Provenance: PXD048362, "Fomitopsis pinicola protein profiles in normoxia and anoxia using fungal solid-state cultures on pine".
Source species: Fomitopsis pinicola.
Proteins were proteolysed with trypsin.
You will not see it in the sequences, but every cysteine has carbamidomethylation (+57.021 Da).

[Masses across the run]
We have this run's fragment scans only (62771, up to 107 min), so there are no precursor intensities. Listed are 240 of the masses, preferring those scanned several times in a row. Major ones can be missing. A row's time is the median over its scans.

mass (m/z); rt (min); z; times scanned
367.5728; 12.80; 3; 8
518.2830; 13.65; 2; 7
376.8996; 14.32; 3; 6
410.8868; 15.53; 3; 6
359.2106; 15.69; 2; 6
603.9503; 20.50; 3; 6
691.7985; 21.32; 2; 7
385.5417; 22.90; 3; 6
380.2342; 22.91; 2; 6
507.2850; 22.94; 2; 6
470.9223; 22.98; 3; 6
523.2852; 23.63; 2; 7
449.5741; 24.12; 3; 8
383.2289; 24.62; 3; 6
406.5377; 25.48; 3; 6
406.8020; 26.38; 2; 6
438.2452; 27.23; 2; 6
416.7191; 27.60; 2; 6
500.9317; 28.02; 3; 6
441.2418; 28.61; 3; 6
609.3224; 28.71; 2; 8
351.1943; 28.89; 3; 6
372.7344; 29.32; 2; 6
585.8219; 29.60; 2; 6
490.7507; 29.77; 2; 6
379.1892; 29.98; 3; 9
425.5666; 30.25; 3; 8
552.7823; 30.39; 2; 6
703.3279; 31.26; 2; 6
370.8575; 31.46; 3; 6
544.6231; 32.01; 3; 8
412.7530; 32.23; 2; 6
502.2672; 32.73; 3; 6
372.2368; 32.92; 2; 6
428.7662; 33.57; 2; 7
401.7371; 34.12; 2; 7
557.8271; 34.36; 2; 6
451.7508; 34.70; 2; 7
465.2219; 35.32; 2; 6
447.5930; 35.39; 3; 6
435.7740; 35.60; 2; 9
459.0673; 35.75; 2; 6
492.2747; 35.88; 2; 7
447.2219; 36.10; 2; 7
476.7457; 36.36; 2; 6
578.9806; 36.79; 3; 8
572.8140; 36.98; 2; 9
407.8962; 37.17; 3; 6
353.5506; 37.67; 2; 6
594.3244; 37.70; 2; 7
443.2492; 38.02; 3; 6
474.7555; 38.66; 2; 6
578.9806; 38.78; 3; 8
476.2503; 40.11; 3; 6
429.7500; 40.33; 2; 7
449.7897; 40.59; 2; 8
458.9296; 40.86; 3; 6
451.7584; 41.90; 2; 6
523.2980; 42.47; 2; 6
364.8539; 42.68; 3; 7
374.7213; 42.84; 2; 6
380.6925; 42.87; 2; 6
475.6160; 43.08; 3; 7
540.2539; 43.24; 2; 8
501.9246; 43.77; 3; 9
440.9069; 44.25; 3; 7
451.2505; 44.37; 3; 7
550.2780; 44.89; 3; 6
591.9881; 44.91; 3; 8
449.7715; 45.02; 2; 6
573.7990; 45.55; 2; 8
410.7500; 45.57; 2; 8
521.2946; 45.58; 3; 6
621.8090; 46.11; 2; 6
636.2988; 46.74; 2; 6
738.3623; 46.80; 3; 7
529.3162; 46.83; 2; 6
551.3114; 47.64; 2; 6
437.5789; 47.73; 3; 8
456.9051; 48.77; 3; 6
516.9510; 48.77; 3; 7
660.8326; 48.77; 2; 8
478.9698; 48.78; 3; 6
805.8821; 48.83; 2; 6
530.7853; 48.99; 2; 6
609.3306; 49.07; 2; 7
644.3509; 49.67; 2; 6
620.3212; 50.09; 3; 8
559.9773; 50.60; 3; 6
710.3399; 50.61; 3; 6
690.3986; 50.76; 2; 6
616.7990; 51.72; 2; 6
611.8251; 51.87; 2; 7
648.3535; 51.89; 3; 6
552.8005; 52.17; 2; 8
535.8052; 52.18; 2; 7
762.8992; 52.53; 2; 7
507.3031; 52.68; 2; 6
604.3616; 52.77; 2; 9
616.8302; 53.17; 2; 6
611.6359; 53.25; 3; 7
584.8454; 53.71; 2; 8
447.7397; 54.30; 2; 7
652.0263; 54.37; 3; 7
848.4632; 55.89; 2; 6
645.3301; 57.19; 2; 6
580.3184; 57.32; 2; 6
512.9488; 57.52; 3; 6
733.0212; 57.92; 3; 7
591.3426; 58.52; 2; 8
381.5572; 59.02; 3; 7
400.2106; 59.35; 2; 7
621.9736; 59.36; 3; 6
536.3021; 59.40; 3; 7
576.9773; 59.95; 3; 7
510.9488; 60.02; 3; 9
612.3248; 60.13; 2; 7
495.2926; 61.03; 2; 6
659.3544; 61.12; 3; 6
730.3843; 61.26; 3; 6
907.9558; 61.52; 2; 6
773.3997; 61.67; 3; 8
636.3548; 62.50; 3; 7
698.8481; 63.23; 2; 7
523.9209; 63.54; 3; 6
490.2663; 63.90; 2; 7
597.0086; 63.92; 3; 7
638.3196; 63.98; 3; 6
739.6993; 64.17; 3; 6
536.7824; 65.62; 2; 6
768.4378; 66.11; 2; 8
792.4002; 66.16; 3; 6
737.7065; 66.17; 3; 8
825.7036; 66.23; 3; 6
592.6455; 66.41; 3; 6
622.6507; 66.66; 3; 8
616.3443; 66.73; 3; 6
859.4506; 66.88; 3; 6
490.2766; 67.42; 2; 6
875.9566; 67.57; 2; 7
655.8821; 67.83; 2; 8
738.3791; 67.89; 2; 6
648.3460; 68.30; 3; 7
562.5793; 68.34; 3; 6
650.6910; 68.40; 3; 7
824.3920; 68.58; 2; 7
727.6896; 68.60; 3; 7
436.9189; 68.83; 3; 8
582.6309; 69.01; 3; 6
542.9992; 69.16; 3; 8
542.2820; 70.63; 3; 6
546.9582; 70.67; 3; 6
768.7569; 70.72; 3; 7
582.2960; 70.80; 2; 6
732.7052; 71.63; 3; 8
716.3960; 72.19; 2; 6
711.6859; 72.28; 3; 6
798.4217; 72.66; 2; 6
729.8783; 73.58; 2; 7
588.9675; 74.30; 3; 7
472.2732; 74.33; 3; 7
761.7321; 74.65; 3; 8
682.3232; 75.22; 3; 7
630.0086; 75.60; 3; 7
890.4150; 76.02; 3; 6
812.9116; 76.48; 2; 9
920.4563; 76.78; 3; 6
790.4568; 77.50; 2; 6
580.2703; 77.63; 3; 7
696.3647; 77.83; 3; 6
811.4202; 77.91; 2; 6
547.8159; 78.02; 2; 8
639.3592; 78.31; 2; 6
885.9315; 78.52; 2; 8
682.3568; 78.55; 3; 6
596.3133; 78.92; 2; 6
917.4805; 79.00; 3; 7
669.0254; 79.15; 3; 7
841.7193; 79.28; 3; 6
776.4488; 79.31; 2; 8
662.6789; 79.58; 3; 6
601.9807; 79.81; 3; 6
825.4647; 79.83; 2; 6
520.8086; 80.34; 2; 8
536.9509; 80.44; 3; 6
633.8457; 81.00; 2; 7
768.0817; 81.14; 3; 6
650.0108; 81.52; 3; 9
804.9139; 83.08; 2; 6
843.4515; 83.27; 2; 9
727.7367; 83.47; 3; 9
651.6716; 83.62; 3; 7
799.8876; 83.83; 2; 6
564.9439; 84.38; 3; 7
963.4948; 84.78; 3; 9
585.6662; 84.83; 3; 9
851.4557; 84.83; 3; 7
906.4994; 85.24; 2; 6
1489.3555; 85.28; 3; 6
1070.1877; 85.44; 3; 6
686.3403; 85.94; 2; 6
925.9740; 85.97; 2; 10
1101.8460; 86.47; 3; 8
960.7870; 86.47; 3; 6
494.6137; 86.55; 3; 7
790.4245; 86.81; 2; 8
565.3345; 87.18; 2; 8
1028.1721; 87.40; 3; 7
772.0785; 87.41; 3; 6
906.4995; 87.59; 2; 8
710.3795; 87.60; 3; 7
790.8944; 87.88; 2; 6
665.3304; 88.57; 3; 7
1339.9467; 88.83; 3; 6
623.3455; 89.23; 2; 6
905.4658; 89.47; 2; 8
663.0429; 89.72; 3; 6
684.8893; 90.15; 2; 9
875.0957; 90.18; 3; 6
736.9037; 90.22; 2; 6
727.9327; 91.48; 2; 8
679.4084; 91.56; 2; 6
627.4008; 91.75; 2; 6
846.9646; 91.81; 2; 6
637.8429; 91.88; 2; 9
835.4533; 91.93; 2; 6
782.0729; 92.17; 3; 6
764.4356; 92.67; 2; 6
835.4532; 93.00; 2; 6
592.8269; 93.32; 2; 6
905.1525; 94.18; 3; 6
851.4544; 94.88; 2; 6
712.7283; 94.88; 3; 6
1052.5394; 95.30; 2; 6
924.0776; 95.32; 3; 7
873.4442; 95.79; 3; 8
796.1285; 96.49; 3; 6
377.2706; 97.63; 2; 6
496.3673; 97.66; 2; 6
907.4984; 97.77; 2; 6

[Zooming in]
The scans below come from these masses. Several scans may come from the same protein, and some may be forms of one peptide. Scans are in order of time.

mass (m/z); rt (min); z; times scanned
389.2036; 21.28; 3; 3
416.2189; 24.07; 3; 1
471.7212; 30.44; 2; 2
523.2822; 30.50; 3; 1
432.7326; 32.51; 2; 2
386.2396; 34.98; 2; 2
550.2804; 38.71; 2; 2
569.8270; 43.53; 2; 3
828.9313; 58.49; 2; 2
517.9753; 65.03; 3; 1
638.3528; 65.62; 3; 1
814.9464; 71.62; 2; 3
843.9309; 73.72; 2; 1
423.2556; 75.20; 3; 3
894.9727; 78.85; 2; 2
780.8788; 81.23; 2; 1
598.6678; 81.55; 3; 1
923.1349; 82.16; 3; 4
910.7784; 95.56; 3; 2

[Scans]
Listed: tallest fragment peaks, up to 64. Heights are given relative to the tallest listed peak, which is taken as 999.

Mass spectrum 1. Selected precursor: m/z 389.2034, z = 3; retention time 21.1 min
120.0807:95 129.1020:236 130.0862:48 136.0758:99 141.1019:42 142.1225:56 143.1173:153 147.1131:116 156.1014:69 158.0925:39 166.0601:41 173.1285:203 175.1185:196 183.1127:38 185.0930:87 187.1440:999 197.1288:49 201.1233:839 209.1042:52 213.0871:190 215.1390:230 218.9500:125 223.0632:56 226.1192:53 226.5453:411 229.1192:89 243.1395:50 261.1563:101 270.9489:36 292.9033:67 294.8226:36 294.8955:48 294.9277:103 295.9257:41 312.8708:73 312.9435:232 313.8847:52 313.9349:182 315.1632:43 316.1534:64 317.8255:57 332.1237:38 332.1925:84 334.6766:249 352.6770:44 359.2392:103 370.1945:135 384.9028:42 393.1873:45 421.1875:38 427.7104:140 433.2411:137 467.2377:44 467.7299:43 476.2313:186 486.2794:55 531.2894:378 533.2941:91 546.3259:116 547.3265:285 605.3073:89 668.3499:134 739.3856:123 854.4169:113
Best match: TLPDAHGDLAR (confidence 99%)
From: methylmalonate-semialdehyde dehydrogenase (CoA acylating) (FOMPIDRAFT_1141209, S8EI46, Fomitopsis schrenkii)
What each peak is: y1-NH3 = 158.0925 | y1 = 175.1185 | a2 = 187.1440 | b2-H2O = 197.1288 | b2 = 215.1390 | y9^3 = 317.8255 | y6^2 = 334.6766 | y3 = 359.2392 | y7^2 = 370.1945 | y8^2 = 427.7104 | y9-H2O^2 = 467.2377 | y9-NH3^2 = 467.7299 | y9^2 = 476.2313 | y5 = 531.2894 | y6 = 668.3499 | y7 = 739.3856 | y8 = 854.4169

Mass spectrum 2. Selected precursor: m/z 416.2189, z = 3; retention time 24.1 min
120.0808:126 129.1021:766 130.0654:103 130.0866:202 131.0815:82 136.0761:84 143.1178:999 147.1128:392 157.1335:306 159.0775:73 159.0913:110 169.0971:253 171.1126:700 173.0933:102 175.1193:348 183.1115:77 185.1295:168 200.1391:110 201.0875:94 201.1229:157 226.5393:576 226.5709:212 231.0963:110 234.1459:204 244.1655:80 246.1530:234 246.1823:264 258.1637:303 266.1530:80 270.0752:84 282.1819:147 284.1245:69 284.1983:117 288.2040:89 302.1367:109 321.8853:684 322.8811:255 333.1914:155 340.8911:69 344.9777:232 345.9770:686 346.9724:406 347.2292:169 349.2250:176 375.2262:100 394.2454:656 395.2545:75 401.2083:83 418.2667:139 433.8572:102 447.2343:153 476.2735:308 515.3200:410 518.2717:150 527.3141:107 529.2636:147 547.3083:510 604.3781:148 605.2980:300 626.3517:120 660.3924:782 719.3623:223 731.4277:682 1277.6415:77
Best match: AKAEELSANWK (confidence 90%)
From: methylmalonate-semialdehyde dehydrogenase (CoA acylating) (FOMPIDRAFT_1141209, S8EI46, Fomitopsis schrenkii)
What each peak is: y1-H2O = 129.1021 | y1-NH3 = 130.0866 | y1 = 147.1128 | imm. W = 159.0913 | b2-NH3 = 183.1115 | b2 = 200.1391 | y2 = 333.1914 | y3 = 447.2343 | y4 = 518.2717 | b5 = 529.2636 | y5 = 605.2980
Likely also present: VALATEVK, charge 2, m/z 415.75; its peaks: b2 = 171.1126 | y2 = 246.1823 | b3 = 284.1983 | y3 = 375.2262 | y4 = 476.2735 | y5 = 547.3083 | y6 = 660.3924 | y7 = 731.4277

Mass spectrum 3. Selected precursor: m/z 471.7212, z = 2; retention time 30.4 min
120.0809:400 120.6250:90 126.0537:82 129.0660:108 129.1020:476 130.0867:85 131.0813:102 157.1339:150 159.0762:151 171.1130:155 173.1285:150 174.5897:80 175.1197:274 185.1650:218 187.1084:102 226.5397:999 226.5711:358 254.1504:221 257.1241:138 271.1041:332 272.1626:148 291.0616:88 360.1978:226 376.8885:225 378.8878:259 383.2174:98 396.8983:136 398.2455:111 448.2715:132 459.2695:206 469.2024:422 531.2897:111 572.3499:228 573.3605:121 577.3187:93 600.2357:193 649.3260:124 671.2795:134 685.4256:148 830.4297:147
Best match: ASLAMPTHD (confidence 99%)
From: methylmalonate-semialdehyde dehydrogenase (CoA acylating) (FOMPIDRAFT_1141209, S8EI46, Fomitopsis schrenkii)
What each peak is: a2 = 131.0813 | b2 = 159.0762 | b3-H2O = 254.1504 | y2 = 271.1041 | b3 = 272.1626 | y4 = 469.2024 | y5 = 600.2357 | y6 = 671.2795

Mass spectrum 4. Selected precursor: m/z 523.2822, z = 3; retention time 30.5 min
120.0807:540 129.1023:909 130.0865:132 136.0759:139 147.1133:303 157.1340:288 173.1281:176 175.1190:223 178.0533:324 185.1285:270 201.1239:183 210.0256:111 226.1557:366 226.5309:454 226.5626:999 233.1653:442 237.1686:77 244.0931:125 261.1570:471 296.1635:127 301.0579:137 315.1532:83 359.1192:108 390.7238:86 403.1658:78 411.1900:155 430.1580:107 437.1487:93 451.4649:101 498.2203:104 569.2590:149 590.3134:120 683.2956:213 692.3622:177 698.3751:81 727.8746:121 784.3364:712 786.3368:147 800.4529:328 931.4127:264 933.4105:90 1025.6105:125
Best match: IAAGDDPKPITLDNK (confidence 99%)
From: Peptidase S9 prolyl oligopeptidase catalytic domain-containing protein (FOMPIDRAFT_1038194, S8F3J7, Fomitopsis schrenkii)
What each peak is: y1-H2O = 129.1023 | y1-NH3 = 130.0865 | y1 = 147.1133 | a2 = 157.1340 | b2 = 185.1285 | internal AGD = 244.0931 | y2 = 261.1570 | internal AGDD = 359.1192 | y5 = 590.3134 | y13^2 = 692.3622 | y14^2 = 727.8746 | y7 = 800.4529 | y9 = 1025.6105

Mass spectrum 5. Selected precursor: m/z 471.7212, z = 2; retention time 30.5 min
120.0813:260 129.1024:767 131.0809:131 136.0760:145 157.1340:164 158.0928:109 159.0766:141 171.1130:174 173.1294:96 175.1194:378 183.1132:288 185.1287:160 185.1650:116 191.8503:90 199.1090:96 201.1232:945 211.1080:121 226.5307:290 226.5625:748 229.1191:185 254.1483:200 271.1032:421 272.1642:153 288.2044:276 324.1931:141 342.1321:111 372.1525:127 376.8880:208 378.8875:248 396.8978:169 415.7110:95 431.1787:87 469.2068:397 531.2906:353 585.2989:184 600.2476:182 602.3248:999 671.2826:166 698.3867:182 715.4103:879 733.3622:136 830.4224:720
Same precursor as scan 3 and at about the same time. The peaks in common include that scan's b2, b3, y2, y4, y5 and y6.
Best match: ASLAMPTHD (confidence 99%)
From: methylmalonate-semialdehyde dehydrogenase (CoA acylating) (FOMPIDRAFT_1141209, S8EI46, Fomitopsis schrenkii)
What each peak is: a2 = 131.0809 | b2 = 159.0766 | b3-H2O = 254.1483 | y2 = 271.1032 | b3 = 272.1642 | y3 = 372.1525 | y4 = 469.2068 | y5 = 600.2476 | y6 = 671.2826

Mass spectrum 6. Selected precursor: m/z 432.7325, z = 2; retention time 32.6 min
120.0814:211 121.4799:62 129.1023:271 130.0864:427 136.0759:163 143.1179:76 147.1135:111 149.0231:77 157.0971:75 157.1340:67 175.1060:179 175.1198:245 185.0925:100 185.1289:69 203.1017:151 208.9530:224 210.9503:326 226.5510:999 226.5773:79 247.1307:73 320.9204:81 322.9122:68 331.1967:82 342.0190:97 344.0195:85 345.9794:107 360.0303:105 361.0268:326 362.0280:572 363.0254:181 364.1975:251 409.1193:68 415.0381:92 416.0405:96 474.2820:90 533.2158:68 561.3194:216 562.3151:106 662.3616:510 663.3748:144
Best match: TTTSLWR (confidence 95%)
From: methylmalonate-semialdehyde dehydrogenase (CoA acylating) (FOMPIDRAFT_1141209, S8EI46, Fomitopsis schrenkii)
What each peak is: a2 = 175.1060 | y1 = 175.1198 | b2-H2O = 185.0925 | b2 = 203.1017 | y3 = 474.2820 | y4 = 561.3194 | y5 = 662.3616

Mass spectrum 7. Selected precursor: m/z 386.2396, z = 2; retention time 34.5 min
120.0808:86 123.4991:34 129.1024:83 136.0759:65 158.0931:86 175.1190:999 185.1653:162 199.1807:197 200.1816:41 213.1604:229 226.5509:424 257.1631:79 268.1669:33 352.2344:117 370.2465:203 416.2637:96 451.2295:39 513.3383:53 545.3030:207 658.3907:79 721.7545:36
Best match: not identified

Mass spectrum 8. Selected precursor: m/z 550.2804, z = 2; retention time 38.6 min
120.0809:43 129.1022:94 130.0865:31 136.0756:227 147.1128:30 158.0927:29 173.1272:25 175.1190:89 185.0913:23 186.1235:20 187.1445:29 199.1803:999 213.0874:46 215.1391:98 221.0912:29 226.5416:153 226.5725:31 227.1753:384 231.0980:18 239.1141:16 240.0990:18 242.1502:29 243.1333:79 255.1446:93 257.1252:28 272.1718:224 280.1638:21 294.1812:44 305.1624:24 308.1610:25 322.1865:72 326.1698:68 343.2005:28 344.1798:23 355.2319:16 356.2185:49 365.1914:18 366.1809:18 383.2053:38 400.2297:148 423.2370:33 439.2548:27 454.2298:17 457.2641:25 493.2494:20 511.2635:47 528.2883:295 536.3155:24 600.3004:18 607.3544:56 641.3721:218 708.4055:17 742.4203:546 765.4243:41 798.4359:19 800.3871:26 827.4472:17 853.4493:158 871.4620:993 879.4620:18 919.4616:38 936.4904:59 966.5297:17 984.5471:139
Best match: YGNGTAIFTR (confidence 85%)
From: methylmalonate-semialdehyde dehydrogenase (CoA acylating) (FOMPIDRAFT_1141209, S8EI46, Fomitopsis schrenkii)
What each peak is: imm. F = 120.0809 | imm. Y = 136.0756 | y1-NH3 = 158.0927 | y1 = 175.1190 | b2 = 221.0912 | y3 = 423.2370 | y4 = 536.3155 | y5 = 607.3544 | y6 = 708.4055 | y7 = 765.4243 | y8 = 879.4620 | y9-NH3 = 919.4616 | y9 = 936.4904
Likely also present: LLETLQQPR, charge 2, m/z 549.32; its peaks: b2 = 227.1753 | y2 = 272.1718 | b3 = 356.2185 | y3 = 400.2297 | b4 = 457.2641 | y4 = 528.2883 | y5 = 641.3721 | y6 = 742.4203 | y7 = 871.4620 | y8 = 984.5471

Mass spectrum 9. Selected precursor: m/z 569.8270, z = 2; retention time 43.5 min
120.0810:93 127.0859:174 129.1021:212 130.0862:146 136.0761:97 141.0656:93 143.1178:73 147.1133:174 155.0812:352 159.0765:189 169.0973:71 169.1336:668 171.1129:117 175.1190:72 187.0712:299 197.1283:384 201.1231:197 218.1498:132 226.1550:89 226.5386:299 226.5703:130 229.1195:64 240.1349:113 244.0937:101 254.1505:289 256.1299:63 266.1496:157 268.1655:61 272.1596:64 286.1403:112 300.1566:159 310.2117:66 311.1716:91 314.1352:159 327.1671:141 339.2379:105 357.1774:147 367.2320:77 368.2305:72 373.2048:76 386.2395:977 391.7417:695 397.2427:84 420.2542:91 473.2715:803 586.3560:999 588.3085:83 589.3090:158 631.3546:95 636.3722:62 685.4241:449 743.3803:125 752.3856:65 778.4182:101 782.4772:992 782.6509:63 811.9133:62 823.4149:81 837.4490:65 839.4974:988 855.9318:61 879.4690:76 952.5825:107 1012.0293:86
Best match: ADLGPVISPAAK (confidence 99%)
From: methylmalonate-semialdehyde dehydrogenase (CoA acylating) (FOMPIDRAFT_1141209, S8EI46, Fomitopsis schrenkii)
What each peak is: internal GP-CO = 127.0859 | y1-H2O = 129.1021 | y1-NH3 = 130.0862 | internal LG-CO = 143.1178 | y1 = 147.1133 | internal GP = 155.0812 | a2 = 159.0765 | internal PA = 169.0973 | internal PV-CO = 169.1336 | internal LG = 171.1129 | b2 = 187.0712 | internal PV = 197.1283 | y2-NH3 = 201.1231 | y2 = 218.1498 | internal DL = 229.1195 | internal PAA = 240.1349 | internal GPV = 254.1505 | internal SPA = 256.1299 | internal LGP = 268.1655 | a3 = 272.1596 | internal DLG = 286.1403 | b3 = 300.1566 | internal PVI = 310.2117 | internal SPAA = 327.1671 | b4 = 357.1774 | internal LGPV = 367.2320 | y4-H2O = 368.2305 | y4 = 386.2395 | y8^2 = 391.7417 | internal PVIS = 397.2427 | y9^2 = 420.2542 | y5 = 473.2715 | y6 = 586.3560 | y7 = 685.4241 | y8 = 782.4772 | y9 = 839.4974 | y10 = 952.5825

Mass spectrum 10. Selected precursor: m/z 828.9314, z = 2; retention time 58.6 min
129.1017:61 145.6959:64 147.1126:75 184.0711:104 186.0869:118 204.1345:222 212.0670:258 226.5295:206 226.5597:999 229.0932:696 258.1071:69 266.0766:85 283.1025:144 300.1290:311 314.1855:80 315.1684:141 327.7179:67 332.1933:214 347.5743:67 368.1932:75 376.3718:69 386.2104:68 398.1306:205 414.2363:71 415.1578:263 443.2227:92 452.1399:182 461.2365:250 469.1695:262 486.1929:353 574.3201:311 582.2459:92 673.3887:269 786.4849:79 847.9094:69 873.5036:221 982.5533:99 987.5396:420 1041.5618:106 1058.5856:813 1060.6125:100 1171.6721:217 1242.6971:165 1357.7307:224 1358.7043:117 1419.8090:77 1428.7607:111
Best match: NNADAIANSIVLEQGK (confidence 99%)
From: methylmalonate-semialdehyde dehydrogenase (CoA acylating) (FOMPIDRAFT_1141209, S8EI46, Fomitopsis schrenkii)
What each peak is: y1-H2O = 129.1017 | y1 = 147.1126 | internal NA = 186.0869 | y2 = 204.1345 | b2-NH3 = 212.0670 | b2 = 229.0932 | internal EQ = 258.1071 | b3-NH3 = 283.1025 | b3 = 300.1290 | y3-NH3 = 315.1684 | y3 = 332.1933 | b4-NH3 = 398.1306 | internal NSIV = 414.2363 | b4 = 415.1578 | y4-H2O = 443.2227 | y4 = 461.2365 | b5-NH3 = 469.1695 | b5 = 486.1929 | y5 = 574.3201 | b6-NH3 = 582.2459 | y6 = 673.3887 | y8 = 873.5036 | y9 = 987.5396 | y10-NH3 = 1041.5618 | y10 = 1058.5856 | y11 = 1171.6721 | y12 = 1242.6971 | y13 = 1357.7307 | y14 = 1428.7607

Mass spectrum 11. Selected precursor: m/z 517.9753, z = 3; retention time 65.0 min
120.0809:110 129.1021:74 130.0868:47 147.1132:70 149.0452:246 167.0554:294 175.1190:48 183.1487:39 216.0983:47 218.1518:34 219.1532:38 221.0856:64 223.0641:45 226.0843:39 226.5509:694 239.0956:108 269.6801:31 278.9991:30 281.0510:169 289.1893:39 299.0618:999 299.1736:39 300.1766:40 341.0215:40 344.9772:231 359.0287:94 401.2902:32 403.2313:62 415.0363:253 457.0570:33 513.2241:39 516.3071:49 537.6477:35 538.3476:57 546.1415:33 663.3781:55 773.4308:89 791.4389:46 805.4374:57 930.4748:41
Best match: QRFVLELQHLLR (confidence 90%)
From: methylmalonate-semialdehyde dehydrogenase (CoA acylating) (FOMPIDRAFT_1141209, S8EI46, Fomitopsis schrenkii)
What each peak is: imm. F = 120.0809 | y1 = 175.1190 | y4^2 = 269.6801 | y3 = 401.2902 | y4 = 538.3476 | b6 = 773.4308

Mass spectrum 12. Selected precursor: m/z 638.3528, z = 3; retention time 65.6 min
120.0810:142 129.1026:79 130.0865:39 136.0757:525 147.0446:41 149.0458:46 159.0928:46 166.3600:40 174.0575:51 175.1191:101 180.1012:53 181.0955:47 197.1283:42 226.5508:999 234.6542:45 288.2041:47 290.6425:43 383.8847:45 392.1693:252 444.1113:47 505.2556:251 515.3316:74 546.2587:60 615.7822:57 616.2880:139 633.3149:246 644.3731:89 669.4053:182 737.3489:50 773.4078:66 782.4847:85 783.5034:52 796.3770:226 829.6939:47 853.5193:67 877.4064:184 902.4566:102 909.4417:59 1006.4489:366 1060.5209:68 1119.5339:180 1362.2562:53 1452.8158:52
Best match: QRITGLIASAEEEGGIIR (confidence 99%)
From: methylmalonate-semialdehyde dehydrogenase (CoA acylating) (FOMPIDRAFT_1141209, S8EI46, Fomitopsis schrenkii)
What each peak is: y1 = 175.1191 | y2 = 288.2041 | y5 = 515.3316 | y6 = 644.3731 | b6 = 669.4053 | y7 = 773.4078 | b7 = 782.4847 | b8 = 853.5193 | y8 = 902.4566 | y10 = 1060.5209
Likely also present: AYREEIDELYQLGCR, charge 3, m/z 638.97; its peaks: y3 = 392.1693 | y4 = 505.2556 | y5 = 633.3149 | y6 = 796.3770 | b7 = 877.4064 | b8 = 1006.4489 | b9 = 1119.5339

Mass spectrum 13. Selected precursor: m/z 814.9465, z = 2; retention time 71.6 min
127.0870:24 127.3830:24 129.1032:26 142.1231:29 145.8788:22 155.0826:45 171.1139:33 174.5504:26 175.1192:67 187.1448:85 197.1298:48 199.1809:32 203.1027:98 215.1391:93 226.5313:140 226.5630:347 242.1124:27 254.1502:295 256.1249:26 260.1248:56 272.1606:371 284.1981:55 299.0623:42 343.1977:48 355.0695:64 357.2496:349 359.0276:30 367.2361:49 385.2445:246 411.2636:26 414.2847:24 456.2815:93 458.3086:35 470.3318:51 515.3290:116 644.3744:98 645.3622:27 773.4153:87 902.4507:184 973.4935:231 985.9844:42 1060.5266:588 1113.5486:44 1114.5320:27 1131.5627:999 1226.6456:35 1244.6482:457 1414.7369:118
Compared with scan 12, the neutral mass is about 284.16 Da lighter. The peaks in common include that scan's y1, y5, y6, y7, y8 and y10. Moved by the same mass: that scan's b6 to 385.2445 (b4 here).
Best match: ITGLIASAEEEGGIIR (confidence 99%)
From: methylmalonate-semialdehyde dehydrogenase (CoA acylating) (FOMPIDRAFT_1141209, S8EI46, Fomitopsis schrenkii)
What each peak is: internal GL = 171.1139 | y1 = 175.1192 | a2 = 187.1448 | b2-H2O = 197.1298 | b2 = 215.1391 | b3-H2O = 254.1502 | b3 = 272.1606 | internal GLI = 284.1981 | internal IASA = 343.1977 | a4 = 357.2496 | b4-H2O = 367.2361 | b4 = 385.2445 | y4 = 458.3086 | y5 = 515.3290 | y6 = 644.3744 | y7 = 773.4153 | y8 = 902.4507 | y9 = 973.4935 | y10 = 1060.5266 | y11-H2O = 1113.5486 | y11-NH3 = 1114.5320 | y11 = 1131.5627 | y12-H2O = 1226.6456 | y12 = 1244.6482

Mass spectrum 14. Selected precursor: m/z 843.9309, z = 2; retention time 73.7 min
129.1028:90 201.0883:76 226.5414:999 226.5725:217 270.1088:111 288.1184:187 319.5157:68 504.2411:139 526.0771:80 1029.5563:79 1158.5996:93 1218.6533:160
Best match: AESIQEAIEIVNENK (confidence 90%)
From: methylmalonate-semialdehyde dehydrogenase (CoA acylating) (FOMPIDRAFT_1141209, S8EI46, Fomitopsis schrenkii)
What each peak is: y1-H2O = 129.1028 | b2 = 201.0883 | b3-H2O = 270.1088 | b3 = 288.1184 | y4 = 504.2411 | y9 = 1029.5563 | y10 = 1158.5996

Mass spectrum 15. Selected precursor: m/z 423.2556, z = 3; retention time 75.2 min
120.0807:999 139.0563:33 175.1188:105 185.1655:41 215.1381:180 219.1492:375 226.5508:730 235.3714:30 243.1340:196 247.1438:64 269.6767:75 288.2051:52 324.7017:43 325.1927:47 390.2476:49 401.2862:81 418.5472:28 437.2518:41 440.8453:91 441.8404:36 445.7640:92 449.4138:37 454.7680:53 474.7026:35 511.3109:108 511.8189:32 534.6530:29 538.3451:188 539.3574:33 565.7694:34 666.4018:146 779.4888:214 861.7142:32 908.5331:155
Relative to scan 11, the neutral mass is about 284.16 Da lighter. Recurring here: that scan's y1, y3, y4 and y4^2.
Best match: FVLELQHLLR (confidence 99%)
From: methylmalonate-semialdehyde dehydrogenase (CoA acylating) (FOMPIDRAFT_1141209, S8EI46, Fomitopsis schrenkii)
What each peak is: imm. F = 120.0807 | y1 = 175.1188 | internal LE-CO = 215.1381 | a2 = 219.1492 | internal LE = 243.1340 | b2 = 247.1438 | y4^2 = 269.6767 | y2 = 288.2051 | y5-NH3^2 = 325.1927 | y6^2 = 390.2476 | y3 = 401.2862 | y7-H2O^2 = 445.7640 | y7^2 = 454.7680 | y8^2 = 511.3109 | y4 = 538.3451 | y5 = 666.4018 | y6 = 779.4888 | y7 = 908.5331

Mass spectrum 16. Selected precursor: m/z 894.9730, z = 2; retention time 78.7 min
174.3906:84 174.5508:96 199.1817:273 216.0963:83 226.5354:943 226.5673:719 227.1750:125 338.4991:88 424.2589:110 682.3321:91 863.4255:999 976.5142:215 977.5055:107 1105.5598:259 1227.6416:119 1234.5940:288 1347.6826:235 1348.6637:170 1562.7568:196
Best match: LIGGTLEEIPEVYEAR (confidence 90%)
From: Peptidase S9 prolyl oligopeptidase catalytic domain-containing protein (FOMPIDRAFT_1038194, S8F3J7, Fomitopsis schrenkii)
What each peak is: a2 = 199.1817 | internal GGT = 216.0963 | b2 = 227.1750 | b5-H2O = 424.2589 | y7 = 863.4255 | y8 = 976.5142 | y9 = 1105.5598 | y10 = 1234.5940 | y11 = 1347.6826 | y14 = 1562.7568

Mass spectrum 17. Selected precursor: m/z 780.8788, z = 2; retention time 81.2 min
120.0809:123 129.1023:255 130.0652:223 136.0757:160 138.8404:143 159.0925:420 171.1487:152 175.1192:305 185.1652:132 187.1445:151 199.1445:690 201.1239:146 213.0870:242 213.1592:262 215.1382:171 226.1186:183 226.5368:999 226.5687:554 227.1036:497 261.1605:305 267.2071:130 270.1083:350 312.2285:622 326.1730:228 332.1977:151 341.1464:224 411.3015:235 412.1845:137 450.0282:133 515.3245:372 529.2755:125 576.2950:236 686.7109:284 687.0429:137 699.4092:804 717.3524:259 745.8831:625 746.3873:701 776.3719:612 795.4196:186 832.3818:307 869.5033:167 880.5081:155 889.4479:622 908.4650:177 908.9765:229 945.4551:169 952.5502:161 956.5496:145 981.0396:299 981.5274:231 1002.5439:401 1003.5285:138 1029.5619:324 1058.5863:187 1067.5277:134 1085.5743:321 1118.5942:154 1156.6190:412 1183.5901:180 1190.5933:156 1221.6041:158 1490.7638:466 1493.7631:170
Best match: DPGAAM(+15.99)IIAELCQR (confidence 99%)
From: methylmalonate-semialdehyde dehydrogenase (CoA acylating) (FOMPIDRAFT_1141209, S8EI46, Fomitopsis schrenkii)
What each peak is: y1 = 175.1192 | b2 = 213.0870 | b3 = 270.1083 | b4 = 341.1464 | b5 = 412.1845 | y4 = 576.2950 | y6 = 776.3719 | y7 = 889.4479 | y8 = 1002.5439 | y9-CH4SO = 1085.5743 | y10-CH4SO = 1156.6190

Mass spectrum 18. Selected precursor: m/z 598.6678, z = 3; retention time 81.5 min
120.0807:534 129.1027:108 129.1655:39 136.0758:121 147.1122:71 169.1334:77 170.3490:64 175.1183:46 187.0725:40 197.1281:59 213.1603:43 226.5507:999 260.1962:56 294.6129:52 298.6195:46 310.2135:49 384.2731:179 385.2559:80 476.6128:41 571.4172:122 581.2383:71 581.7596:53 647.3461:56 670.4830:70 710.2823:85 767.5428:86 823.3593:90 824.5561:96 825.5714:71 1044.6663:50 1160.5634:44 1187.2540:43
Best match: CYKEEIFGPVLVVLK (confidence 99%)
From: methylmalonate-semialdehyde dehydrogenase (CoA acylating) (FOMPIDRAFT_1141209, S8EI46, Fomitopsis schrenkii)
What each peak is: imm. F = 120.0807 | y1-H2O = 129.1027 | imm. Y = 136.0758 | y1 = 147.1122 | internal PV-CO = 169.1334 | internal PV = 197.1281 | internal VL = 213.1603 | y2 = 260.1962 | internal PVL = 310.2135 | y7^2 = 384.2731 | y5 = 571.4172 | b4 = 581.2383 | y6 = 670.4830 | b5 = 710.2823 | y7 = 767.5428 | b6 = 823.3593 | y8 = 824.5561

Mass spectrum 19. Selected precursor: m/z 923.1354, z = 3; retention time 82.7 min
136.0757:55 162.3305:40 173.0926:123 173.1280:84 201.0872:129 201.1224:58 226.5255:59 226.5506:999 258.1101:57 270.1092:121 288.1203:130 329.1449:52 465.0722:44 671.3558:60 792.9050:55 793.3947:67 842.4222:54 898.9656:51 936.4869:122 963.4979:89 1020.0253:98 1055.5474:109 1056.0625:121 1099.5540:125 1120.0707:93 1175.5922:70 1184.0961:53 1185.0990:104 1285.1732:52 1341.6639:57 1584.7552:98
Against scan 14, this peptide measures about 1080.54 Da heavier. Recurring here: that scan's b2 and b3. Shifted by that mass: scan 14's y4 to 1584.7552 (y14 here).
Best match: AESIQEAIEIVNENKYGNGTAIFTR (confidence 99%)
From: methylmalonate-semialdehyde dehydrogenase (CoA acylating) (FOMPIDRAFT_1141209, S8EI46, Fomitopsis schrenkii)
What each peak is: imm. Y = 136.0757 | a2 = 173.0926 | internal SI-CO = 173.1280 | b2 = 201.0872 | internal SI = 201.1224 | internal QE = 258.1101 | b3-H2O = 270.1092 | b3 = 288.1203 | internal QEA = 329.1449 | y12^2 = 671.3558 | b8 = 842.4222 | y16^2 = 898.9656 | y9 = 936.4869 | y17^2 = 963.4979 | y18^2 = 1020.0253 | y19^2 = 1055.5474 | y10 = 1099.5540 | y20^2 = 1120.0707 | y21-NH3^2 = 1175.5922 | y21^2 = 1184.0961 | y14 = 1584.7552

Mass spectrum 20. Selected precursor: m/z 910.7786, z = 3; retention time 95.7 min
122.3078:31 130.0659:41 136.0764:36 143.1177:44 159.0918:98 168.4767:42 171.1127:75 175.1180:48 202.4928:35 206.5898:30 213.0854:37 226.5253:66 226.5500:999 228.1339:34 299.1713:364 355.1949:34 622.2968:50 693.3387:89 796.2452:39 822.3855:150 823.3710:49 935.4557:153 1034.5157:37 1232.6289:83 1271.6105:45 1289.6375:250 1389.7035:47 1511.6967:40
Best match: GIQVPDYPDGNWVGPTVIEATTNMR (confidence 90%)
From: methylmalonate-semialdehyde dehydrogenase (CoA acylating) (FOMPIDRAFT_1141209, S8EI46, Fomitopsis schrenkii)
What each peak is: imm. Y = 136.0764 | a2 = 143.1177 | imm. W = 159.0918 | b2 = 171.1127 | y1 = 175.1180 | internal PD = 213.0854 | internal QV = 228.1339 | b3 = 299.1713 | internal VGPT = 355.1949 | y5 = 622.2968 | y6 = 693.3387 | y7 = 822.3855 | y8 = 935.4557 | y9 = 1034.5157 | y11 = 1232.6289 | y23-H2O^2 = 1271.6105 | y12 = 1289.6375

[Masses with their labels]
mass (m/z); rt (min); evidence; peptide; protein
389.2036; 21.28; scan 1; TLPDAHGDLAR; methylmalonate-semialdehyde dehydrogenase (CoA acylating) (S8EI46)
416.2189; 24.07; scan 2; AKAEELSANWK; methylmalonate-semialdehyde dehydrogenase (CoA acylating) (S8EI46)
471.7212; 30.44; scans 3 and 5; ASLAMPTHD; methylmalonate-semialdehyde dehydrogenase (CoA acylating) (S8EI46)
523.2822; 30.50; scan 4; IAAGDDPKPITLDNK; Peptidase S9 prolyl oligopeptidase catalytic domain-containing protein (S8F3J7)
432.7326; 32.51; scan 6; TTTSLWR; methylmalonate-semialdehyde dehydrogenase (CoA acylating) (S8EI46)
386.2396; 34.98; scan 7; unknown; -
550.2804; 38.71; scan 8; YGNGTAIFTR; methylmalonate-semialdehyde dehydrogenase (CoA acylating) (S8EI46)
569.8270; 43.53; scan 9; ADLGPVISPAAK; methylmalonate-semialdehyde dehydrogenase (CoA acylating) (S8EI46)
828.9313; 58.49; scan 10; NNADAIANSIVLEQGK; methylmalonate-semialdehyde dehydrogenase (CoA acylating) (S8EI46)
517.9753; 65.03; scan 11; QRFVLELQHLLR; methylmalonate-semialdehyde dehydrogenase (CoA acylating) (S8EI46)
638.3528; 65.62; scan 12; QRITGLIASAEEEGGIIR; methylmalonate-semialdehyde dehydrogenase (CoA acylating) (S8EI46)
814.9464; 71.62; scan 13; ITGLIASAEEEGGIIR; methylmalonate-semialdehyde dehydrogenase (CoA acylating) (S8EI46)
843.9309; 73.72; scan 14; AESIQEAIEIVNENK; methylmalonate-semialdehyde dehydrogenase (CoA acylating) (S8EI46)
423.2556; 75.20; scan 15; FVLELQHLLR; methylmalonate-semialdehyde dehydrogenase (CoA acylating) (S8EI46)
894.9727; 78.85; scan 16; LIGGTLEEIPEVYEAR; Peptidase S9 prolyl oligopeptidase catalytic domain-containing protein (S8F3J7)
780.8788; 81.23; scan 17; DPGAAM(+15.99)IIAELCQR; methylmalonate-semialdehyde dehydrogenase (CoA acylating) (S8EI46)
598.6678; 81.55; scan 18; CYKEEIFGPVLVVLK; methylmalonate-semialdehyde dehydrogenase (CoA acylating) (S8EI46)
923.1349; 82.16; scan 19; AESIQEAIEIVNENKYGNGTAIFTR; methylmalonate-semialdehyde dehydrogenase (CoA acylating) (S8EI46)
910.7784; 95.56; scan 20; GIQVPDYPDGNWVGPTVIEATTNMR; methylmalonate-semialdehyde dehydrogenase (CoA acylating) (S8EI46)

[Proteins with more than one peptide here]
- Scans 1, 2, 3, 5, 6, 8, 9, 10, 11, 12, 13, 14, 15, 17, 18, 19 and 20: 16 peptides of methylmalonate-semialdehyde dehydrogenase (CoA acylating) (FOMPIDRAFT_1141209, S8EI46, Fomitopsis schrenkii). These scans cover residues 38-48, 119-157, 230-243, 369-398, 403-467, 526-532 and 541-549 of its 549 residues.
- Scans 4 and 16: 2 peptides of Peptidase S9 prolyl oligopeptidase catalytic domain-containing protein (FOMPIDRAFT_1038194, S8F3J7, Fomitopsis schrenkii). These scans cover residues 108-122 and 563-578 of its 660 residues.